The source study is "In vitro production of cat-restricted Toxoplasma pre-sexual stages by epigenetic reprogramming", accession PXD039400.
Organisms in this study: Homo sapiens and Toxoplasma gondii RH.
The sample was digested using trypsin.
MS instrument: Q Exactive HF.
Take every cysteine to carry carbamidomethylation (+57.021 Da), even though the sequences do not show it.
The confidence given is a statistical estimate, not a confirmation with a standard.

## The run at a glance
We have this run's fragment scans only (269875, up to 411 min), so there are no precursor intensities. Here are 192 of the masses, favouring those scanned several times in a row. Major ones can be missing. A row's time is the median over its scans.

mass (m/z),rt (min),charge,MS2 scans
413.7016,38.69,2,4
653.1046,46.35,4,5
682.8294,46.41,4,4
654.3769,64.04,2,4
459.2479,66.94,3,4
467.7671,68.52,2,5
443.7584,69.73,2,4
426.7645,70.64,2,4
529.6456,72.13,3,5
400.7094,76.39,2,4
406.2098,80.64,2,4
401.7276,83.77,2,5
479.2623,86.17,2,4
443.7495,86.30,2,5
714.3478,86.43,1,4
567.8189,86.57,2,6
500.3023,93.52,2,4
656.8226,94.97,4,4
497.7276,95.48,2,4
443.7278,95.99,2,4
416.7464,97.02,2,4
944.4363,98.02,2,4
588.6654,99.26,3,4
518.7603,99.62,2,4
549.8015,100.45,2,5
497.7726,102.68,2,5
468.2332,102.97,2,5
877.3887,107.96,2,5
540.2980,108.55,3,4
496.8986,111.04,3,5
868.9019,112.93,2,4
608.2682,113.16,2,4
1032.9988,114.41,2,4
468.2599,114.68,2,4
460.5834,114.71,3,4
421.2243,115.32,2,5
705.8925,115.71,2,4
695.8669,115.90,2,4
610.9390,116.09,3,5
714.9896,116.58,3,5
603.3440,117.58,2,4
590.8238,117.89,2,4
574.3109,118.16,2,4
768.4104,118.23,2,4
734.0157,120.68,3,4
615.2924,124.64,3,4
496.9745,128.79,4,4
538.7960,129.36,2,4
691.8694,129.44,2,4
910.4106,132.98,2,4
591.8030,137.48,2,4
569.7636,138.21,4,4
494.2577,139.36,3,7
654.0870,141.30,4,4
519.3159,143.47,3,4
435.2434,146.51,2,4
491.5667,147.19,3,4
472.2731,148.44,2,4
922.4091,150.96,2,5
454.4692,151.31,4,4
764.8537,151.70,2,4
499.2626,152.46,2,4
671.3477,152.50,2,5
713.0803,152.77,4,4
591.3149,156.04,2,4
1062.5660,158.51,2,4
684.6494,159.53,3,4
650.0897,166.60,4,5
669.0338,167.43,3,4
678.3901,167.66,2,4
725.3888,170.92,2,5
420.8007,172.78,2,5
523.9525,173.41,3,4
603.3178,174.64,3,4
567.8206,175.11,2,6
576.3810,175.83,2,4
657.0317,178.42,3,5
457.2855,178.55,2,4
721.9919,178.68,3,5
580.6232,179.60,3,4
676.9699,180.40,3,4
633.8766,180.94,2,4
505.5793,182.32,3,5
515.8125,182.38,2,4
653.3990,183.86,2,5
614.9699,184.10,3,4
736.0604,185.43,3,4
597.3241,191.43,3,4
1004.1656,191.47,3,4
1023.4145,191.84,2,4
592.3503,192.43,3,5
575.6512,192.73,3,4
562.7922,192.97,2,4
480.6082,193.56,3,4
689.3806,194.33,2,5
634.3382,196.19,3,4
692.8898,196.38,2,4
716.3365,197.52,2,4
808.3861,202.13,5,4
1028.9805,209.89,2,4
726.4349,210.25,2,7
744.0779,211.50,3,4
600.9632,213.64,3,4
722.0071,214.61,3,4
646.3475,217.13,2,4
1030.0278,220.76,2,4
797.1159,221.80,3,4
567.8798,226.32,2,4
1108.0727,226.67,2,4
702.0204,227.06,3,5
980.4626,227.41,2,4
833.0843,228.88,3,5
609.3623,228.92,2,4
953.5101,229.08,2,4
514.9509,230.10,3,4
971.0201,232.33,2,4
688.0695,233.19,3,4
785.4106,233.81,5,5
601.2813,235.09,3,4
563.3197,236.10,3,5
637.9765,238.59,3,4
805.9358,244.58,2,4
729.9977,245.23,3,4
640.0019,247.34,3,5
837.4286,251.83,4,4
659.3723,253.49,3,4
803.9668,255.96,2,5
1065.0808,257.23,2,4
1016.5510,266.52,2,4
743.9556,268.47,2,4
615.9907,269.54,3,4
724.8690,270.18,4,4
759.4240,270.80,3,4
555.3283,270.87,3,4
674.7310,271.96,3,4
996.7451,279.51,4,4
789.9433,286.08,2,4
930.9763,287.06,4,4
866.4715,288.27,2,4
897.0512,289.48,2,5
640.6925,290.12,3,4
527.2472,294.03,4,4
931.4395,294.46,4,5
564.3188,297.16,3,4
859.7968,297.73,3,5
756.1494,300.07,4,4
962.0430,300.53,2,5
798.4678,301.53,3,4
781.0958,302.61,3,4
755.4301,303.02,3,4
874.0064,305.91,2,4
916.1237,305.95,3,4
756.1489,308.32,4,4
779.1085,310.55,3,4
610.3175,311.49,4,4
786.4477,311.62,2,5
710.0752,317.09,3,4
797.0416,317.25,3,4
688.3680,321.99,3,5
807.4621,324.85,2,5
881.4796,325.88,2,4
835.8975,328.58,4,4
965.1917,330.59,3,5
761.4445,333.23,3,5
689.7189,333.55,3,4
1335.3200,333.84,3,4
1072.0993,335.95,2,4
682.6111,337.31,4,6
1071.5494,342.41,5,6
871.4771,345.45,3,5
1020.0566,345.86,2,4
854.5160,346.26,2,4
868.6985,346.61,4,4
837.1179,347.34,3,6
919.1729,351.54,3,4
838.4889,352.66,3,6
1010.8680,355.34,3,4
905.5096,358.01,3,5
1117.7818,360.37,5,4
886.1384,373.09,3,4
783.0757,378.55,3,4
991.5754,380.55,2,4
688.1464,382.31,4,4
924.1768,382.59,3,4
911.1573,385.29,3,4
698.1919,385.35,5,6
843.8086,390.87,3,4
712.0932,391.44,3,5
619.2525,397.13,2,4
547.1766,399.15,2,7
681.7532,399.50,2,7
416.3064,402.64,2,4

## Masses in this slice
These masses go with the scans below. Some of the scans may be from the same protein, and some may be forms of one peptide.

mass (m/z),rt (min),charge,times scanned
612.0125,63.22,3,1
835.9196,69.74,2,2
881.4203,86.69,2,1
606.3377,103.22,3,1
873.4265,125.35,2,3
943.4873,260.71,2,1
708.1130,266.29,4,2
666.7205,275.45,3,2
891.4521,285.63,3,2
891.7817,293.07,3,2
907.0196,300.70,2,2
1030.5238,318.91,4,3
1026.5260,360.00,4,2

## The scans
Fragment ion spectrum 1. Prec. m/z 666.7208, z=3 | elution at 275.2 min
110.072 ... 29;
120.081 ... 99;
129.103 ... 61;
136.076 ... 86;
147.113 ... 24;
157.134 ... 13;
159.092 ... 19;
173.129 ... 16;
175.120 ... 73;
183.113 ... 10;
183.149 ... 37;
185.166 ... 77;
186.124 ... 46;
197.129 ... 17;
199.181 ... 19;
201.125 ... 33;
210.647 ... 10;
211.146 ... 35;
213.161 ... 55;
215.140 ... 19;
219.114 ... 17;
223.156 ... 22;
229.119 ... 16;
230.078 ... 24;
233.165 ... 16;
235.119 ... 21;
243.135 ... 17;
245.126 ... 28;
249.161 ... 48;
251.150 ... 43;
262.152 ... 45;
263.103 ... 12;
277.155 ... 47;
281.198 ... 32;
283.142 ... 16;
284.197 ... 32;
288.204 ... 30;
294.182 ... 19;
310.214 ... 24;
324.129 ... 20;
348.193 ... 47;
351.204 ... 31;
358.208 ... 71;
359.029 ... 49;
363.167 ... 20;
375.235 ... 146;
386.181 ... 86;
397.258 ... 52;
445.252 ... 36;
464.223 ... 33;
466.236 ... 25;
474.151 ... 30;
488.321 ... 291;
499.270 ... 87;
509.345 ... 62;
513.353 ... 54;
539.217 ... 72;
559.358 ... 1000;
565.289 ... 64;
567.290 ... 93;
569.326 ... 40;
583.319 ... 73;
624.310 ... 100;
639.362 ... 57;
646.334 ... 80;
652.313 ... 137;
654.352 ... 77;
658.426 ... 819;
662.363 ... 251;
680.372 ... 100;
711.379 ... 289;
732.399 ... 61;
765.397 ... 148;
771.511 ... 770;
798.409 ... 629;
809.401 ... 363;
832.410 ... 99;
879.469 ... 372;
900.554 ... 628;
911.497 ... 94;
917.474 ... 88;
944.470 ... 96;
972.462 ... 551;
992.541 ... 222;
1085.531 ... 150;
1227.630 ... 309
Explained peaks: y5 = 559.358, y6 = 658.426, y7 = 771.511, y8 = 900.554, b11 = 1227.630, y4 = 488.321, y3 = 375.235, imm(F) = 120.081, IV-CO internal = 185.166, y1 = 175.120, y3-NH3 = 358.208, b5 = 509.345, IV internal = 213.161, b2 = 186.124, y2 = 262.152, LP-CO internal = 183.149, LP internal = 211.146, IS internal = 201.125, LVA internal = 284.197, b3-H2O = 281.198, y2-NH3 = 245.126, PIV internal = 310.214, ND internal = 230.078, EL-CO internal = 215.140, EL internal = 243.135, IS-CO internal = 173.129, IS-H2O internal = 183.113
Candidate: GKLPIVNDNFELVALISR, probability 0.99
Source protein: Inosine-5'-monophosphate dehydrogenase (Q4VRV8, Toxoplasma gondii)

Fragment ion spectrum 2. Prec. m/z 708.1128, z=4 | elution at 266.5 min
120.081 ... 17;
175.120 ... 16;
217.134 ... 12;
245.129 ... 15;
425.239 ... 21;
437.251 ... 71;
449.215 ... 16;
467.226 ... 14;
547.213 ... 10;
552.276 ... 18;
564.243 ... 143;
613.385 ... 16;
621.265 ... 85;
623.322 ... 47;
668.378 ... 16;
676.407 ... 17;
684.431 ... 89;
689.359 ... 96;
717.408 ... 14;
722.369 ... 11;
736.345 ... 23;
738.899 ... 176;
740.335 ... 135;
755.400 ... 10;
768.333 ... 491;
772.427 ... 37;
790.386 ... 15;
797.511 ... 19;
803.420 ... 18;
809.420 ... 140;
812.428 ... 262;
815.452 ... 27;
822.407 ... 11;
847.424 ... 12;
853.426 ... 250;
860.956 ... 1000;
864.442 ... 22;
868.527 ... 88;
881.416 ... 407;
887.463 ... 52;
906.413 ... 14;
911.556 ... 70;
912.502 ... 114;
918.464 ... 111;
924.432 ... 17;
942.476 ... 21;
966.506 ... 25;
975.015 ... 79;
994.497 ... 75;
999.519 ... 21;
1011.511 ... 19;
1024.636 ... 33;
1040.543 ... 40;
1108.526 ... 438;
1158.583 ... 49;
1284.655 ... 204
Explained peaks: y15++ = 860.956, b6 = 768.333, y10 = 1108.526, b7 = 881.416, y14++ = 812.428, a7 = 853.426, y13++ = 738.899, b4 = 564.243, y7 = 809.420, a6 = 740.335, y16++ = 918.464, y12++ = 689.359, b5 = 621.265, y17++ = 975.015, b8 = 994.497, y3 = 437.251, y5 = 623.322, y17-NH3++ = 966.506, y14-H2O++ = 803.420, y4 = 552.276, imm(F) = 120.081, y8 = 924.432, b3 = 449.215, PFVLR internal = 613.385, y1 = 175.120, PF internal = 245.129, PF-CO internal = 217.134, b4-NH3 = 547.213
Candidate: RYEN[Deamidated]GFILDPFVLRPSDSVADVYR, probability 0.90
Source protein: Inosine-5'-monophosphate dehydrogenase (Q4VRV8, Toxoplasma gondii)

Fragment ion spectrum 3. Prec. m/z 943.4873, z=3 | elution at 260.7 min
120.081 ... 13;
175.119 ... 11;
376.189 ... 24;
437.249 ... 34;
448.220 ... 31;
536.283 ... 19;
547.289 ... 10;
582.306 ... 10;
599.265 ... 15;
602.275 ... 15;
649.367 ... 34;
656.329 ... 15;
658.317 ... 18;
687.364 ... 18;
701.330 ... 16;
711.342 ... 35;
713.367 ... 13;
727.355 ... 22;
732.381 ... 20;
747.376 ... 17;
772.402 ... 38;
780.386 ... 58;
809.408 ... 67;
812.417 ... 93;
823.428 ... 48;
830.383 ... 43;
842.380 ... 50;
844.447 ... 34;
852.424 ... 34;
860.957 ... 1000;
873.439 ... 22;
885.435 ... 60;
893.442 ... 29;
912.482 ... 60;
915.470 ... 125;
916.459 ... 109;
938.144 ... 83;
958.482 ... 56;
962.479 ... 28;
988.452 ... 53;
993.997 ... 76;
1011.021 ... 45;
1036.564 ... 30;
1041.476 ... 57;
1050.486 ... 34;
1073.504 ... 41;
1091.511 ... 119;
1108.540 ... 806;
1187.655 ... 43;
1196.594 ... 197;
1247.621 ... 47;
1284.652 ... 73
Relative to scan 2, the neutral mass is about 0.98 Da lighter. Shared peaks include that scan's y1, y3, y7 and y14++.
Explained peaks: b14++ = 860.957, b9 = 1108.540, b21++ = 1196.594, b9-NH3 = 1091.511, y14++ = 812.417, y7 = 809.408, y3 = 437.249, y15-NH3++ = 852.424, b5-H2O = 602.275, imm(F) = 120.081, y1 = 175.119
Candidate: RYENGFILDPFVLRPSDSVADVYR, probability 0.90
Source protein: Inosine-5'-monophosphate dehydrogenase (Q4VRV8, Toxoplasma gondii)

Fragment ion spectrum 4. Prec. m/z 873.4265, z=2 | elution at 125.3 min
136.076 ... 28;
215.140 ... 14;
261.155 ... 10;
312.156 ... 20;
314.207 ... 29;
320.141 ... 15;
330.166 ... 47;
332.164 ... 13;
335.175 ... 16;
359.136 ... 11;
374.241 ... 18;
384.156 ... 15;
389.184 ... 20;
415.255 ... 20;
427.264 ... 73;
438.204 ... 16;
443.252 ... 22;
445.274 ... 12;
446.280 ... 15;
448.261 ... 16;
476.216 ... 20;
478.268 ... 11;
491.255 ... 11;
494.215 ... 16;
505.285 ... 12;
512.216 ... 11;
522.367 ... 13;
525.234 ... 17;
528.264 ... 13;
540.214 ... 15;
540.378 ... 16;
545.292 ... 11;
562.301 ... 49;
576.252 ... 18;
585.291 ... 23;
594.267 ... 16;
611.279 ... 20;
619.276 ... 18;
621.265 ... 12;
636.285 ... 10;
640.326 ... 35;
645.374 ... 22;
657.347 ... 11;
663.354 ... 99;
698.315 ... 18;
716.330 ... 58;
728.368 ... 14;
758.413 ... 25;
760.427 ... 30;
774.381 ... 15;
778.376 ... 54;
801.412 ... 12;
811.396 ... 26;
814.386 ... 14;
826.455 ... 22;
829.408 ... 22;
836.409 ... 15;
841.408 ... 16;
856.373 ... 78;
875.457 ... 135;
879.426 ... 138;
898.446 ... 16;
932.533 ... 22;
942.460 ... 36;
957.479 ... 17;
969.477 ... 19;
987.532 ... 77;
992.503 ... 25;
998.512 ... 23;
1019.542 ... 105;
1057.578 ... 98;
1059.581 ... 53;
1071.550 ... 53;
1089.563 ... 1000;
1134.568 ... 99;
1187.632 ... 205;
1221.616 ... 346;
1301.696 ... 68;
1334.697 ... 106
Explained peaks: y11 = 1089.563, y9 = 879.426, y7 = 663.354, y8 = 778.376, y11-H2O = 1071.550, y6 = 562.301, ITD internal = 330.166, imm(Y) = 136.076, y10 = 992.503, PITDTG internal = 585.291, ITD-H2O internal = 312.156, y4 = 374.241, b5-H2O = 540.214, b3 = 384.156, PITDT internal = 528.264, y5 = 505.285, y11++ = 545.292, y3 = 261.155
Candidate: YGYSSVPITDTGMLGGK, probability 0.99
Source protein: Inosine-5'-monophosphate dehydrogenase (Q4VRV8, Toxoplasma gondii)

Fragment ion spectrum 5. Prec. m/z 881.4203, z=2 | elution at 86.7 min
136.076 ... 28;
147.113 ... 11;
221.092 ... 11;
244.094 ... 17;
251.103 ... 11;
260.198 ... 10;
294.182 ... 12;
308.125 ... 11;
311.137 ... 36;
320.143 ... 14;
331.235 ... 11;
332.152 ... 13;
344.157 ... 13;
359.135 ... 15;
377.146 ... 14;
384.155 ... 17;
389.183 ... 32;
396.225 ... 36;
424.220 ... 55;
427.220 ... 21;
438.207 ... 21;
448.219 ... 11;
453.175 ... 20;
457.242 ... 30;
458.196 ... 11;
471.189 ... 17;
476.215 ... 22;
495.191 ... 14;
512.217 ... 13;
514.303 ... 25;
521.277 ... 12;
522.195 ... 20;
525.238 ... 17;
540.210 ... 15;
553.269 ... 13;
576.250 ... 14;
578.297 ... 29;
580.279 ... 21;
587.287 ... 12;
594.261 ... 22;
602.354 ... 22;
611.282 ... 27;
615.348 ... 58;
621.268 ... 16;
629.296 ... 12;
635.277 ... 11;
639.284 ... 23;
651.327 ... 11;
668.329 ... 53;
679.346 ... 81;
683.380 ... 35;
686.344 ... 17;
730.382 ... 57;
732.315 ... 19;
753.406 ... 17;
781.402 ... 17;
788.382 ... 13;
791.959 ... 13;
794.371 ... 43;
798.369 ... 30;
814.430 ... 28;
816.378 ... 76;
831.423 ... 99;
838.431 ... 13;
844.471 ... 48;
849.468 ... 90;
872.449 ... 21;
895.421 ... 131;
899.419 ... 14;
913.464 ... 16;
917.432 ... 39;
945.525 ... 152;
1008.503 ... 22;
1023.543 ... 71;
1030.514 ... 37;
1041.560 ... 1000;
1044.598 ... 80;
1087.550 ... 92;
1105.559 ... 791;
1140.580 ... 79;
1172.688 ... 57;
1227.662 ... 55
Relative to scan 4, this peptide measures about 15.99 Da heavier. Recurring here: scan 4's b3. Shifted by that mass: that scan's y5 to 521.277, y6 to 578.297, y7 to 679.346, y8 to 794.371, y9 to 895.421.
Explained peaks: y11-CH4SO = 1041.560, y11 = 1105.559, y9 = 895.421, y9-CH4SO = 831.423, y11-H2O = 1087.550, y7 = 679.346, y7-CH4SO = 615.348, y13-CH4SO = 1227.662, y8 = 794.371, y8-NH3++ = 389.183, y6 = 578.297, imm(Y) = 136.076, y6-CH4SO = 514.303, b6-H2O = 639.284, y10 = 1008.503, PITD internal = 427.220, b4-H2O = 453.175, b4 = 471.189, b3 = 384.155, b5-H2O = 540.210, y5 = 521.277, GYS internal = 308.125, y9++ = 448.219, y1 = 147.113, b2 = 221.092
Candidate: YGYSSVPITDTGM[Oxidation]LGGK, probability 0.99
Source protein: Inosine-5'-monophosphate dehydrogenase (Q4VRV8, Toxoplasma gondii)

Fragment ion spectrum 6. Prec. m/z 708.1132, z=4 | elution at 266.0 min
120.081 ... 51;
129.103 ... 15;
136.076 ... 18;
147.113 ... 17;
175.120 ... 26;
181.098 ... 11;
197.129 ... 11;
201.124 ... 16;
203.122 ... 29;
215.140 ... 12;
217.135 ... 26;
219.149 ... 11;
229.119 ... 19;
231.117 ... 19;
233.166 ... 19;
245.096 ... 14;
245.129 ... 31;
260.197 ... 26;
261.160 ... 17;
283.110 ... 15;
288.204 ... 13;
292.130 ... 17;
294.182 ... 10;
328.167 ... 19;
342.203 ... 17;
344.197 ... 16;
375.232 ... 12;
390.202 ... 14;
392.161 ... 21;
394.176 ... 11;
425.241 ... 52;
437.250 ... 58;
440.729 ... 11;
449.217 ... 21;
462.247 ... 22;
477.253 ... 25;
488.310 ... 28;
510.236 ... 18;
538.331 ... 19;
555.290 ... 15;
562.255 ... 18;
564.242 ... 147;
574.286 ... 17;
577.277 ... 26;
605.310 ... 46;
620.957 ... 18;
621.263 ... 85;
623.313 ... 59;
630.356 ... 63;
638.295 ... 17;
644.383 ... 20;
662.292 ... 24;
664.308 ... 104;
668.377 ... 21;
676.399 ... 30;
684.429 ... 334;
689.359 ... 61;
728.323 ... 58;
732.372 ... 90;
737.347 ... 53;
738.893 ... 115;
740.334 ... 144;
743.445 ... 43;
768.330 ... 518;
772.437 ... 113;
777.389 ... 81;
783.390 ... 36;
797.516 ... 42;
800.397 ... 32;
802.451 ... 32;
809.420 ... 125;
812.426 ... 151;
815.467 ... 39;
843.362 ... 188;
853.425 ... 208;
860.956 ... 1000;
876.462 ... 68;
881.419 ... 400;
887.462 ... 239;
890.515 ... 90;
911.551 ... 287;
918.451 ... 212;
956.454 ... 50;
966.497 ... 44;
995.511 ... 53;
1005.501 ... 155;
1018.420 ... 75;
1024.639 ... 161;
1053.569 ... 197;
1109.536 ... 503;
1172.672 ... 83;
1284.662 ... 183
The same precursor as scan 2. The peaks in common include that scan's y1, y3, y5, y7, y12++, y13++, y14++ and y15++.
Explained peaks: y15++ = 860.956, b6 = 768.330, b9 = 1109.536, b7 = 881.419, a7 = 853.425, y14++ = 812.426, b4 = 564.242, a6 = 740.334, y7 = 809.420, y13++ = 738.893, b5 = 621.263, y12++ = 689.359, y5 = 623.313, y3 = 437.250, imm(F) = 120.081, y5-H2O = 605.310, y17-NH3++ = 966.497, b13++ = 783.390, PF internal = 245.129, y1 = 175.120, PF-CO internal = 217.135, b3 = 449.217, FI-CO internal = 233.166, LD internal = 229.119, imm(Y) = 136.076, FI internal = 261.160, ILD internal = 342.203, LD-CO internal = 201.124, PFV internal = 344.197
Candidate: RYEN[Deamidated]GFILDPFVLRPSDSVADVYR, probability 0.99
Source protein: Inosine-5'-monophosphate dehydrogenase (Q4VRV8, Toxoplasma gondii)

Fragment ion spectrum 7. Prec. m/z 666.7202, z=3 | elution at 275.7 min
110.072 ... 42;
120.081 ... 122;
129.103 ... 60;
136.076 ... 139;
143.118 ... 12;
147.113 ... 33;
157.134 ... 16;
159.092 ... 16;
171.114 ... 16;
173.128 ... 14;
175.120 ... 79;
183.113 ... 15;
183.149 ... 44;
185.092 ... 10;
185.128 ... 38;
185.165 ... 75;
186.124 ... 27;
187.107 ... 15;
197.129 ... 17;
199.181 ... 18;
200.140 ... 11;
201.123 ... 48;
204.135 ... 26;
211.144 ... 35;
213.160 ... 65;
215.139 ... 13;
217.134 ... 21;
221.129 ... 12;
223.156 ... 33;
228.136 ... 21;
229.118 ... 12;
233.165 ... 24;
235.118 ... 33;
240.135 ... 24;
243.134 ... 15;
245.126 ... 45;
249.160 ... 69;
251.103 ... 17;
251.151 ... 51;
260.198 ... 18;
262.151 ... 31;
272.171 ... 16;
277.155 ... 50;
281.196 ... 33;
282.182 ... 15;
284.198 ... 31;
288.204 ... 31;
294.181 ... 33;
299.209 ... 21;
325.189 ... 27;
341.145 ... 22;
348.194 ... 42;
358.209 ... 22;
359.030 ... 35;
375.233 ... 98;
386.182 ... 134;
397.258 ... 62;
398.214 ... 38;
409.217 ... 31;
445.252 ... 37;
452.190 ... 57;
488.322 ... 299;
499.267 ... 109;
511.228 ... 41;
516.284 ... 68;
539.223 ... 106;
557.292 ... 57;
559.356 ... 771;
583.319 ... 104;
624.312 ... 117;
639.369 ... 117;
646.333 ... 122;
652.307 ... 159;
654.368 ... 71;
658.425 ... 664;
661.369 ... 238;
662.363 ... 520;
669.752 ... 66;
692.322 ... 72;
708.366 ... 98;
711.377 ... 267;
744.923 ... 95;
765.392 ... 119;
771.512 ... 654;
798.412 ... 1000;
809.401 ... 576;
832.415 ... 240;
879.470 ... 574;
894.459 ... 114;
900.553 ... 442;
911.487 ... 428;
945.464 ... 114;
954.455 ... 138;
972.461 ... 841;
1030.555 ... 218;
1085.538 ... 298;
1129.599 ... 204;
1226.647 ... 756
Same precursor as scan 1. Shared peaks include scan 1's y1, y2, y3, y4, y5, y6, y7 and y8.
Explained peaks: y5 = 559.356, y6 = 658.425, y7 = 771.512, y8 = 900.553, y4 = 488.322, imm(F) = 120.081, y3 = 375.233, y1 = 175.120, y2-NH3 = 245.126, b3-H2O = 281.196, LVA internal = 284.198, y2 = 262.151, b2 = 186.124, y3-NH3 = 358.209, b3 = 299.209, b3-NH3 = 282.182
Candidate: GKLPIVNDNFELVALISR, probability 0.99
Source protein: Inosine-5'-monophosphate dehydrogenase (Q4VRV8, Toxoplasma gondii)

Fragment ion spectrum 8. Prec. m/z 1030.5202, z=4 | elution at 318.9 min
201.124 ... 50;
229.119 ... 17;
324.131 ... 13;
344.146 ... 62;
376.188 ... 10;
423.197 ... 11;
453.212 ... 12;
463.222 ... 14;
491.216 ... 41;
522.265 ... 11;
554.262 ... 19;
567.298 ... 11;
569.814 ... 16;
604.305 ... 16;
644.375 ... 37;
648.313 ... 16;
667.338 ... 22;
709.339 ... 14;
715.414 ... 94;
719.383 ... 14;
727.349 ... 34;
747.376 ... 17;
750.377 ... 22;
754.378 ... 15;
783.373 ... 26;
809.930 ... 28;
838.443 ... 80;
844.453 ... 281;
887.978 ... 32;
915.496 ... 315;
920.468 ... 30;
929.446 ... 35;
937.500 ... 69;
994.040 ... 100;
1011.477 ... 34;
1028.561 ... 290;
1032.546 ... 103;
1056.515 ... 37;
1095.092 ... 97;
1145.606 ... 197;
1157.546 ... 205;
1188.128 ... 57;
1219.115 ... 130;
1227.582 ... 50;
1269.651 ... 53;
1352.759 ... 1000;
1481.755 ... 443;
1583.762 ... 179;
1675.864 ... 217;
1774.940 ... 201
Explained peaks: y12 = 1352.759, y27++ = 1481.755, y8 = 915.496, y9 = 1028.561, y7 = 844.453, y15 = 1675.864, b10 = 1157.546, y16 = 1774.940, y21++ = 1145.606, b14 = 1583.762, y22++ = 1219.115, y18++ = 994.040, y20++ = 1095.092, y6 = 715.414, y15++ = 838.443, y17++ = 937.500, b3 = 344.146, a2 = 201.124, b4 = 491.216, b9 = 1056.515, y5 = 644.375, y16++ = 887.978, y14++ = 809.930, b14-H2O++ = 783.373, b2 = 229.119, y10-H2O++ = 569.814, b5 = 604.305, a4 = 463.222, GHE internal = 324.131, TDVH internal = 453.212, VGHE internal = 423.197, IDF internal = 376.188
Candidate: DIDFLTDVHTPLSEVM[Oxidation]TSDLVVGHEPVQLAEANELLR, probability 0.99
Source protein: Inosine-5'-monophosphate dehydrogenase (Q4VRV8, Toxoplasma gondii)

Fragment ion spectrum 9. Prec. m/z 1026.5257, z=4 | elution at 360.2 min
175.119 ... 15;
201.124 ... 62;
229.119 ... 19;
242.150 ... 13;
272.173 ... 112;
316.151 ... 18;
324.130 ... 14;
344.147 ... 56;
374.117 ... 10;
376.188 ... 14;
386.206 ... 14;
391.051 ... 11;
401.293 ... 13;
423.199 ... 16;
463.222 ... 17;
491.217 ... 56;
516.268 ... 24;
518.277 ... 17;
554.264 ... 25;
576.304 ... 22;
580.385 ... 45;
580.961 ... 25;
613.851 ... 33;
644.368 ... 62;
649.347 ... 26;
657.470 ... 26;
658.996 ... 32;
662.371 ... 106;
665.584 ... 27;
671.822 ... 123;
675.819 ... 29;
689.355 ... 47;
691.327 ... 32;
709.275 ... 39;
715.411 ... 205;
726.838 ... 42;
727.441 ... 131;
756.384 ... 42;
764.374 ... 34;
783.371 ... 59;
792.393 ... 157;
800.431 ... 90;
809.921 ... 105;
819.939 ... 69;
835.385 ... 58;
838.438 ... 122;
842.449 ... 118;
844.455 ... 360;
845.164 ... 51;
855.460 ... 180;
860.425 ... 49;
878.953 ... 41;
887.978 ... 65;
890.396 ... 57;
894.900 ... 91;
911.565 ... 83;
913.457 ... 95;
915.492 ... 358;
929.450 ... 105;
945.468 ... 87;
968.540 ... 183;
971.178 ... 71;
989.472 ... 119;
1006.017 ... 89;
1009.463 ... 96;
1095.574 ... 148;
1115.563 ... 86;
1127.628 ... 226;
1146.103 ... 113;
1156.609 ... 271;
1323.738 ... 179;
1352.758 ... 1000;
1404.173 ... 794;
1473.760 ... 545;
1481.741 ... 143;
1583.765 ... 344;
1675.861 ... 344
Relative to scan 8, this peptide measures about 15.98 Da lighter. The peaks in common include scan 8's y6, y7, y8, y12, y14++, y15, y15++ and y16++. Moved by the same mass, divided by the ion's charge: scan 8's y27++ to 1473.760.
Explained peaks: y12 = 1352.758, y27++ = 1473.760, y7 = 844.455, y8 = 915.492, y15 = 1675.861, b14 = 1583.765, y6 = 715.411, b14++ = 792.393, y15++ = 838.438, y14++ = 809.921, y16++ = 887.978, a2 = 201.124, y5 = 644.368, b14-H2O++ = 783.371, b4 = 491.217, b3 = 344.147, b2 = 229.119, a3 = 316.151, a4 = 463.222, VGHE internal = 423.199, y1 = 175.119, IDF internal = 376.188, GHE internal = 324.130, y3 = 401.293, QL internal = 242.150
Candidate: DIDFLTDVHTPLSEVMTSDLVVGHEPVQLAEANELLR, probability 0.90
Source protein: Inosine-5'-monophosphate dehydrogenase (Q4VRV8, Toxoplasma gondii)

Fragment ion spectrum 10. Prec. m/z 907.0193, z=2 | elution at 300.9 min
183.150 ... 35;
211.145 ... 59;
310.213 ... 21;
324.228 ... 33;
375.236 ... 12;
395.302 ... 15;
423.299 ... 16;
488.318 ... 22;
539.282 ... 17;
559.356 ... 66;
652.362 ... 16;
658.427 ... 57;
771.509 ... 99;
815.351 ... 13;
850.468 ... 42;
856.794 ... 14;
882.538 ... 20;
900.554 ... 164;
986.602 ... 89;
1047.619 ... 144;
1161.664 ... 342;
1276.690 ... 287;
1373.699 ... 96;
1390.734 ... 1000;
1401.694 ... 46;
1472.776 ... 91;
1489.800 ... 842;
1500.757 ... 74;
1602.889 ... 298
Relative to scan 7, the neutral mass is about 185.11 Da lighter. The peaks in common include that scan's y3, y4, y5, y6, y7 and y8.
Explained peaks: y12 = 1390.734, y13 = 1489.800, y10 = 1161.664, y14 = 1602.889, y11 = 1276.690, y8 = 900.554, y9 = 1047.619, y7 = 771.509, y12-NH3 = 1373.699, y13-NH3 = 1472.776, y5 = 559.356, b2 = 211.145, y6 = 658.427, y15++ = 850.468, a2 = 183.150, b3 = 324.228, y4 = 488.318, PIV internal = 310.213, y8-H2O = 882.538, PIVND internal = 539.282, b6 = 652.362, b4 = 423.299, a4 = 395.302, y3 = 375.236
Candidate: LPIVNDNFELVALISR, probability 0.99
Source protein: Inosine-5'-monophosphate dehydrogenase (Q4VRV8, Toxoplasma gondii)

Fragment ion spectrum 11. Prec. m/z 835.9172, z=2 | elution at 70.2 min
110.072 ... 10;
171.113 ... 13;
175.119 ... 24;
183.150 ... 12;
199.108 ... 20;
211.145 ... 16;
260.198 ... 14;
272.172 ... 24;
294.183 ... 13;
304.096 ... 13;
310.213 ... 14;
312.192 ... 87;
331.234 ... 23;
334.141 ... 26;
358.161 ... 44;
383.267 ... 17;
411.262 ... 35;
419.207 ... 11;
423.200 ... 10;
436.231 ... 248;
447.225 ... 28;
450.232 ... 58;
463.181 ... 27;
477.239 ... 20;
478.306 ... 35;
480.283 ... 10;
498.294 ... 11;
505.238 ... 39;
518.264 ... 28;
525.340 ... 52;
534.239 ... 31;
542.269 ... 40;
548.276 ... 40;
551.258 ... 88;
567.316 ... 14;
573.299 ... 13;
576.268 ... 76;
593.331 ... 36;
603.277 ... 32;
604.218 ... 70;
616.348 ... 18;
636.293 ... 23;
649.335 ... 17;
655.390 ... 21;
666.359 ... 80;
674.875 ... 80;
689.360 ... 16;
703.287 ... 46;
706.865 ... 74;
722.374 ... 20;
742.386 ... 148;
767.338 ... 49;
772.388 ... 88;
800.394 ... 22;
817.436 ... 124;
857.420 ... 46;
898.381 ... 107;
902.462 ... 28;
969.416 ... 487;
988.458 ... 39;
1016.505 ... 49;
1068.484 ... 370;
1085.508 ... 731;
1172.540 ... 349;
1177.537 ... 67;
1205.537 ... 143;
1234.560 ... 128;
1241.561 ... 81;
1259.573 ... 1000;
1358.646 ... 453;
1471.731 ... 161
Explained peaks: y11 = 1259.573, y9 = 1085.508, b13 = 1358.646, y9-NH3 = 1068.484, y10 = 1172.540, y13 = 1471.731, y6 = 742.386, b3 = 312.192, y11-H2O = 1241.561, y7 = 857.420, y4 = 542.269, y8 = 988.458, b4 = 411.262, y1 = 175.119, b2 = 199.108, a4 = 383.267, PI internal = 211.145, b6-H2O = 567.316, PIV internal = 310.213, b3-H2O = 294.183, a2 = 171.113, PI-CO internal = 183.150, b5 = 498.294, b5-H2O = 480.283, imm(H) = 110.072
Candidate: TPIVSSPMDTVTEHR isolated at M+1, probability 0.99
Source protein: Inosine-5'-monophosphate dehydrogenase (Q4VRV8, Toxoplasma gondii)

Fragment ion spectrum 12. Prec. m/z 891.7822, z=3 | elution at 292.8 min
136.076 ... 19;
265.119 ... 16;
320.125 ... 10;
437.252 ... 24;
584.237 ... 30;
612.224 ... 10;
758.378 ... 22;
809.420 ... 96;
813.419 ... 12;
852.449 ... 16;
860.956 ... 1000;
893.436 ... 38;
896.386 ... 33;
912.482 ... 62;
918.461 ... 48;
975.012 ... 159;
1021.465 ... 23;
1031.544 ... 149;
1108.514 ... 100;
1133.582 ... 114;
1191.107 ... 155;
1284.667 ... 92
Against scan 2, this peptide measures about 156.10 Da lighter. Recurring here: scan 2's y3, y7, y10, y15++, y16++ and y17++. Moved by the same mass: that scan's b6 to 612.224 (b5 here).
Explained peaks: y15++ = 860.956, y17++ = 975.012, y21++ = 1191.107, y18++ = 1031.544, y20++ = 1133.582, y10 = 1108.514, y7 = 809.420, y16++ = 918.461, a5 = 584.237, y3 = 437.252, imm(Y) = 136.076, a2 = 265.119, y15-NH3++ = 852.449, N[Deamidated]GF internal = 320.125, b5 = 612.224
Candidate: YEN[Deamidated]GFILDPFVLRPSDSVADVYR, probability 0.90
Source protein: Inosine-5'-monophosphate dehydrogenase (Q4VRV8, Toxoplasma gondii)

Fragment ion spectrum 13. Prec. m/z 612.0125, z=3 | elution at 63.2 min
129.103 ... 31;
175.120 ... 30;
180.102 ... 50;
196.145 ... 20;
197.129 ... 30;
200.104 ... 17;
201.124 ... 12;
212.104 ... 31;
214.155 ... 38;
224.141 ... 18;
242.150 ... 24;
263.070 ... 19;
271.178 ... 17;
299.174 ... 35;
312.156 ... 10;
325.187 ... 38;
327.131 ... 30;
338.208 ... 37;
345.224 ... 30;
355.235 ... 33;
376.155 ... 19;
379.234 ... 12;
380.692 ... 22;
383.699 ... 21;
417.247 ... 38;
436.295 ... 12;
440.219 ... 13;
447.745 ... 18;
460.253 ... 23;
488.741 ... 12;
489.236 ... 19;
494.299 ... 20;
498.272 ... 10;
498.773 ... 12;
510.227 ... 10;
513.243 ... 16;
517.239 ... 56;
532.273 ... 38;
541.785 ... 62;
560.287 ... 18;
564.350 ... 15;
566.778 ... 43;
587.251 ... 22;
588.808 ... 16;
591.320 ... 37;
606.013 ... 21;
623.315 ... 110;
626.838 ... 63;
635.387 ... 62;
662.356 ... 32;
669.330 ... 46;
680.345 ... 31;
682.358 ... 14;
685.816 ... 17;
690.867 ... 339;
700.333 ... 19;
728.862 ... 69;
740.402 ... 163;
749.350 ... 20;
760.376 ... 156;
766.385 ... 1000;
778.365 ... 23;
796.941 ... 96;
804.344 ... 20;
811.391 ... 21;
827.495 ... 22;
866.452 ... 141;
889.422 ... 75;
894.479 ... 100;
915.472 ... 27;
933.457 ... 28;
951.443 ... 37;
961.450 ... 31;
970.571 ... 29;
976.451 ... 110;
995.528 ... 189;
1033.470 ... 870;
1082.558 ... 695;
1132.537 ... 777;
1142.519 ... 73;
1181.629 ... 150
Explained peaks: y6 = 766.385, y9 = 1082.558, y13++ = 690.867, y8 = 995.528, y14++ = 740.402, y10 = 1181.629, y7 = 894.479, y15++ = 796.941, y11++ = 626.838, b7-H2O = 635.387, y9++ = 541.785, y5 = 669.330, a2 = 214.155, y4 = 532.273, y3 = 417.247, y10++ = 591.320, b3-NH3 = 338.208, VGAA internal = 299.174, b3 = 355.235, y12++ = 662.356, y1 = 175.120, b2 = 242.150, prec-H2O+++ = 606.013, y6++ = 383.699, b5-NH3 = 494.299, b2-H2O = 224.141, y7++ = 447.745, GAA internal = 200.104, b6-H2O = 564.350, y13-NH3++ = 682.358, y8++ isotope = 498.773, b4-H2O = 436.295, y8++ = 498.272
Candidate: QLLVGAAVSTKPHDIER, probability 0.99
Source protein: Inosine-5'-monophosphate dehydrogenase (Q4VRV8, Toxoplasma gondii)
Probable second peptide in the scan: IM[Oxidation]DPNIVGSEHYDVAR (3+), giving y3 = 345.224, b3 = 376.155, y4 = 460.253, b5 = 587.251, y5 = 623.315, b6 = 700.333, y6 = 760.376, y7 = 889.422, y8 = 976.451, y9 = 1033.470, y10 = 1132.537

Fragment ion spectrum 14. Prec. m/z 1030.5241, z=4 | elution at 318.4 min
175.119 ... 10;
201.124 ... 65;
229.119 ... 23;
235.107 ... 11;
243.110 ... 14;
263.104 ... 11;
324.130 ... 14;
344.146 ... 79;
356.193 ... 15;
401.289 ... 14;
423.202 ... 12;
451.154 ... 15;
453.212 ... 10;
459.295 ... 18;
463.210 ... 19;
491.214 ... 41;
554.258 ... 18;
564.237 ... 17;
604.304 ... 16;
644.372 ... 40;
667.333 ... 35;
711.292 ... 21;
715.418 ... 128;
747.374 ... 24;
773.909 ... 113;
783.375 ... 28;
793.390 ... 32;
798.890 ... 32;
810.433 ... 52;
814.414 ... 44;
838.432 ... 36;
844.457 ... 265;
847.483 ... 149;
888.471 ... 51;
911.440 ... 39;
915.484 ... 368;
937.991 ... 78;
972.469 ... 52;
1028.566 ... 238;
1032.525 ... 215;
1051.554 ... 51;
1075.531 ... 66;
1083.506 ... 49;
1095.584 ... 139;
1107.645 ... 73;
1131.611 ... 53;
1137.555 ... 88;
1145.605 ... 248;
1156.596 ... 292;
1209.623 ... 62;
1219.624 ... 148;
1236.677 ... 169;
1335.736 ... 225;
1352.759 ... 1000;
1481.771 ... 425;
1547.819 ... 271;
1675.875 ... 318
Same precursor as scan 8. The peaks in common include that scan's y6, y7, y8, y9, y12, y15, y15++ and y21++.
Explained peaks: y12 = 1352.759, y13 = 1481.771, y8 = 915.484, y15 = 1675.875, y7 = 844.457, y21++ = 1145.605, y9 = 1028.566, y12-NH3 = 1335.736, y6 = 715.418, b3 = 344.146, a2 = 201.124, y19++ = 1051.554, b4 = 491.214, y5 = 644.372, y15++ = 838.432, b14-H2O++ = 783.375, b2 = 229.119, b5 = 604.304, GHE internal = 324.130, y3 = 401.289, VGHE internal = 423.202, DF-CO internal = 235.107, DF internal = 263.104, y1 = 175.119, TDVH internal = 453.212
Candidate: DIDFLTDVHTPLSEVM[Oxidation]TSDLVVGHEPVQLAEANELLR, probability 0.90
Source protein: Inosine-5'-monophosphate dehydrogenase (Q4VRV8, Toxoplasma gondii)

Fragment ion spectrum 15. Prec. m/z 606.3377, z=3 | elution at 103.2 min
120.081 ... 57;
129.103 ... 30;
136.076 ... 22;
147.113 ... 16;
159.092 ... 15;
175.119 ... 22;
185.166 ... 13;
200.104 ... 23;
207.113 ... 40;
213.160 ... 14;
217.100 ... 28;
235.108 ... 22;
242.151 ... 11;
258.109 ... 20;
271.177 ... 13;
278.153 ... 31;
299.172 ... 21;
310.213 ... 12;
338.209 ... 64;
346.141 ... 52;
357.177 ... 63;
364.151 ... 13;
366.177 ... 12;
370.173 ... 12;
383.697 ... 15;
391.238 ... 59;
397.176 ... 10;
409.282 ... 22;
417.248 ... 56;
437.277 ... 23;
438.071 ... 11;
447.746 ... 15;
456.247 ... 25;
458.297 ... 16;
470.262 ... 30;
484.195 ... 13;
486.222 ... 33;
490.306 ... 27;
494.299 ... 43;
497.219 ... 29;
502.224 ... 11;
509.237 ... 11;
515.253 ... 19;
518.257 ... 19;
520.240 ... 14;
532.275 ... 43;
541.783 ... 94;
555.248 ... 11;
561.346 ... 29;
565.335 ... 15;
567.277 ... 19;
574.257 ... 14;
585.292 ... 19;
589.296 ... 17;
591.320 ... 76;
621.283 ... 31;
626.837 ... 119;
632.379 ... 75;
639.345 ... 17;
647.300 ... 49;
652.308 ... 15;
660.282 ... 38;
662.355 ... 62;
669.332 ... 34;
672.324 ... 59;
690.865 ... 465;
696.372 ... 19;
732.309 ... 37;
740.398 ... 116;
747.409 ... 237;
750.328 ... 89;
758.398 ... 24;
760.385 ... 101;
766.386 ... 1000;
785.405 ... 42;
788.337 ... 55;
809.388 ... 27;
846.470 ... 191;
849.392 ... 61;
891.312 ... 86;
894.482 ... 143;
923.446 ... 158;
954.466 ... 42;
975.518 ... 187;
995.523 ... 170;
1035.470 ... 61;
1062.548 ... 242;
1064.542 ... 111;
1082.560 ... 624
Relative to scan 13, this peptide measures about 17.02 Da lighter. The peaks in common include scan 13's y8, y9, y9++, y10++, y11++, y12++, y13++ and y14++. Shifted by that mass: scan 13's b3 to 338.209.
Explained peaks: y6 = 766.386, y9 = 1082.560, y13++ = 690.865, y8 = 995.523, y7 = 894.482, y11++ = 626.837, y14++ = 740.398, y9-H2O = 1064.542, y9++ = 541.783, y10++ = 591.320, b3 = 338.209, y12++ = 662.355, y3 = 417.248, b5 = 494.299, y4 = 532.275, b2-H2O = 207.113, y5 = 669.332, GAA internal = 200.104, b4 = 437.277, y1 = 175.119, a4 = 409.282, VGAA internal = 299.172, y4-NH3 = 515.253, y5-NH3 = 652.308, b6 = 565.335, y6++ = 383.697, y7++ = 447.746, LV internal = 213.160, LV-CO internal = 185.166, HDI internal = 366.177, a3 = 310.213, AAV internal = 242.151
Candidate: [Gln->pyro-Glu]-QLLVGAAVSTKPHDIER, probability 0.99
Source protein: Inosine-5'-monophosphate dehydrogenase (Q4VRV8, Toxoplasma gondii)
Probable second peptide in the scan: FSEVDAAVIMK (2+), giving y1 = 147.113, b2 = 235.108, y2 = 278.153, b3 = 364.151, y3 = 391.238, y4 = 490.306, y5 = 561.346, y6 = 632.379, y7 = 747.409, y9 = 975.518, y10 = 1062.548

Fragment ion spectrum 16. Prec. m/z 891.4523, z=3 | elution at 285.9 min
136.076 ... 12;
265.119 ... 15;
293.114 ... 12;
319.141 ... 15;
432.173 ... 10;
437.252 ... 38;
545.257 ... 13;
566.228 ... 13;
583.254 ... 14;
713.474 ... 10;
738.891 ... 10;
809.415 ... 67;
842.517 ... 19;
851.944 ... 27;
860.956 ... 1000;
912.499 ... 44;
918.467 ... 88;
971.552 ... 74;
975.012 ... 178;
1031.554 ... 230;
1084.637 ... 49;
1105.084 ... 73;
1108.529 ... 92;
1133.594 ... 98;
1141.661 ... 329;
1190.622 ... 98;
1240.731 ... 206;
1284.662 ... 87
Compared with scan 12, this peptide measures about 0.99 Da lighter. Recurring here: scan 12's y3, y7, y10, y15++, y16++, y17++, y18++ and y20++. Moved by the same mass, divided by the ion's charge: scan 12's y21++ to 1190.622.
Explained peaks: y15++ = 860.956, y18++ = 1031.554, y17++ = 975.012, y21++ = 1190.622, y20++ = 1133.594, y10 = 1108.529, y16++ = 918.467, y19++ = 1105.084, y7 = 809.415, y3 = 437.252, y15-H2O++ = 851.944, a2 = 265.119, NGF internal = 319.141, b2 = 293.114, imm(Y) = 136.076, y13++ = 738.891
Candidate: YENGFILDPFVLRPSDSVADVYR, probability 0.99
Source protein: Inosine-5'-monophosphate dehydrogenase (Q4VRV8, Toxoplasma gondii)

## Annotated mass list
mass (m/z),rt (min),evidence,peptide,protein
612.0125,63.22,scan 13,QLLVGAAVSTKPHDIER,Inosine-5'-monophosphate dehydrogenase (Q4VRV8)
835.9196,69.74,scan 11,TPIVSSPMDTVTEHR isolated at M+1,Inosine-5'-monophosphate dehydrogenase (Q4VRV8)
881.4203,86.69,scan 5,YGYSSVPITDTGM[Oxidation]LGGK,Inosine-5'-monophosphate dehydrogenase (Q4VRV8)
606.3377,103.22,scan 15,[Gln->pyro-Glu]-QLLVGAAVSTKPHDIER,Inosine-5'-monophosphate dehydrogenase (Q4VRV8)
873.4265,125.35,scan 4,YGYSSVPITDTGMLGGK,Inosine-5'-monophosphate dehydrogenase (Q4VRV8)
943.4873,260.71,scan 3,RYENGFILDPFVLRPSDSVADVYR,Inosine-5'-monophosphate dehydrogenase (Q4VRV8)
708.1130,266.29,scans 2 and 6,RYEN[Deamidated]GFILDPFVLRPSDSVADVYR,Inosine-5'-monophosphate dehydrogenase (Q4VRV8)
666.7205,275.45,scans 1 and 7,GKLPIVNDNFELVALISR,Inosine-5'-monophosphate dehydrogenase (Q4VRV8)
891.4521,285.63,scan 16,YENGFILDPFVLRPSDSVADVYR,Inosine-5'-monophosphate dehydrogenase (Q4VRV8)
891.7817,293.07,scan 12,YEN[Deamidated]GFILDPFVLRPSDSVADVYR,Inosine-5'-monophosphate dehydrogenase (Q4VRV8)
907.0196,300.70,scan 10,LPIVNDNFELVALISR,Inosine-5'-monophosphate dehydrogenase (Q4VRV8)
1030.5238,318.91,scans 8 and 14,DIDFLTDVHTPLSEVM[Oxidation]TSDLVVGHEPVQLAEANELLR,Inosine-5'-monophosphate dehydrogenase (Q4VRV8)
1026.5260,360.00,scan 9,DIDFLTDVHTPLSEVMTSDLVVGHEPVQLAEANELLR,Inosine-5'-monophosphate dehydrogenase (Q4VRV8)

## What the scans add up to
- Scans 1, 2, 3, 4, 5, 6, 7, 8, 9, 10, 11, 12, 13, 14, 15 and 16: 8 peptides of Inosine-5'-monophosphate dehydrogenase (Q4VRV8, Toxoplasma gondii). These scans cover residues 51-65, 97-120, 125-141, 150-186, 191-208 and 227-243 of its 551 residues.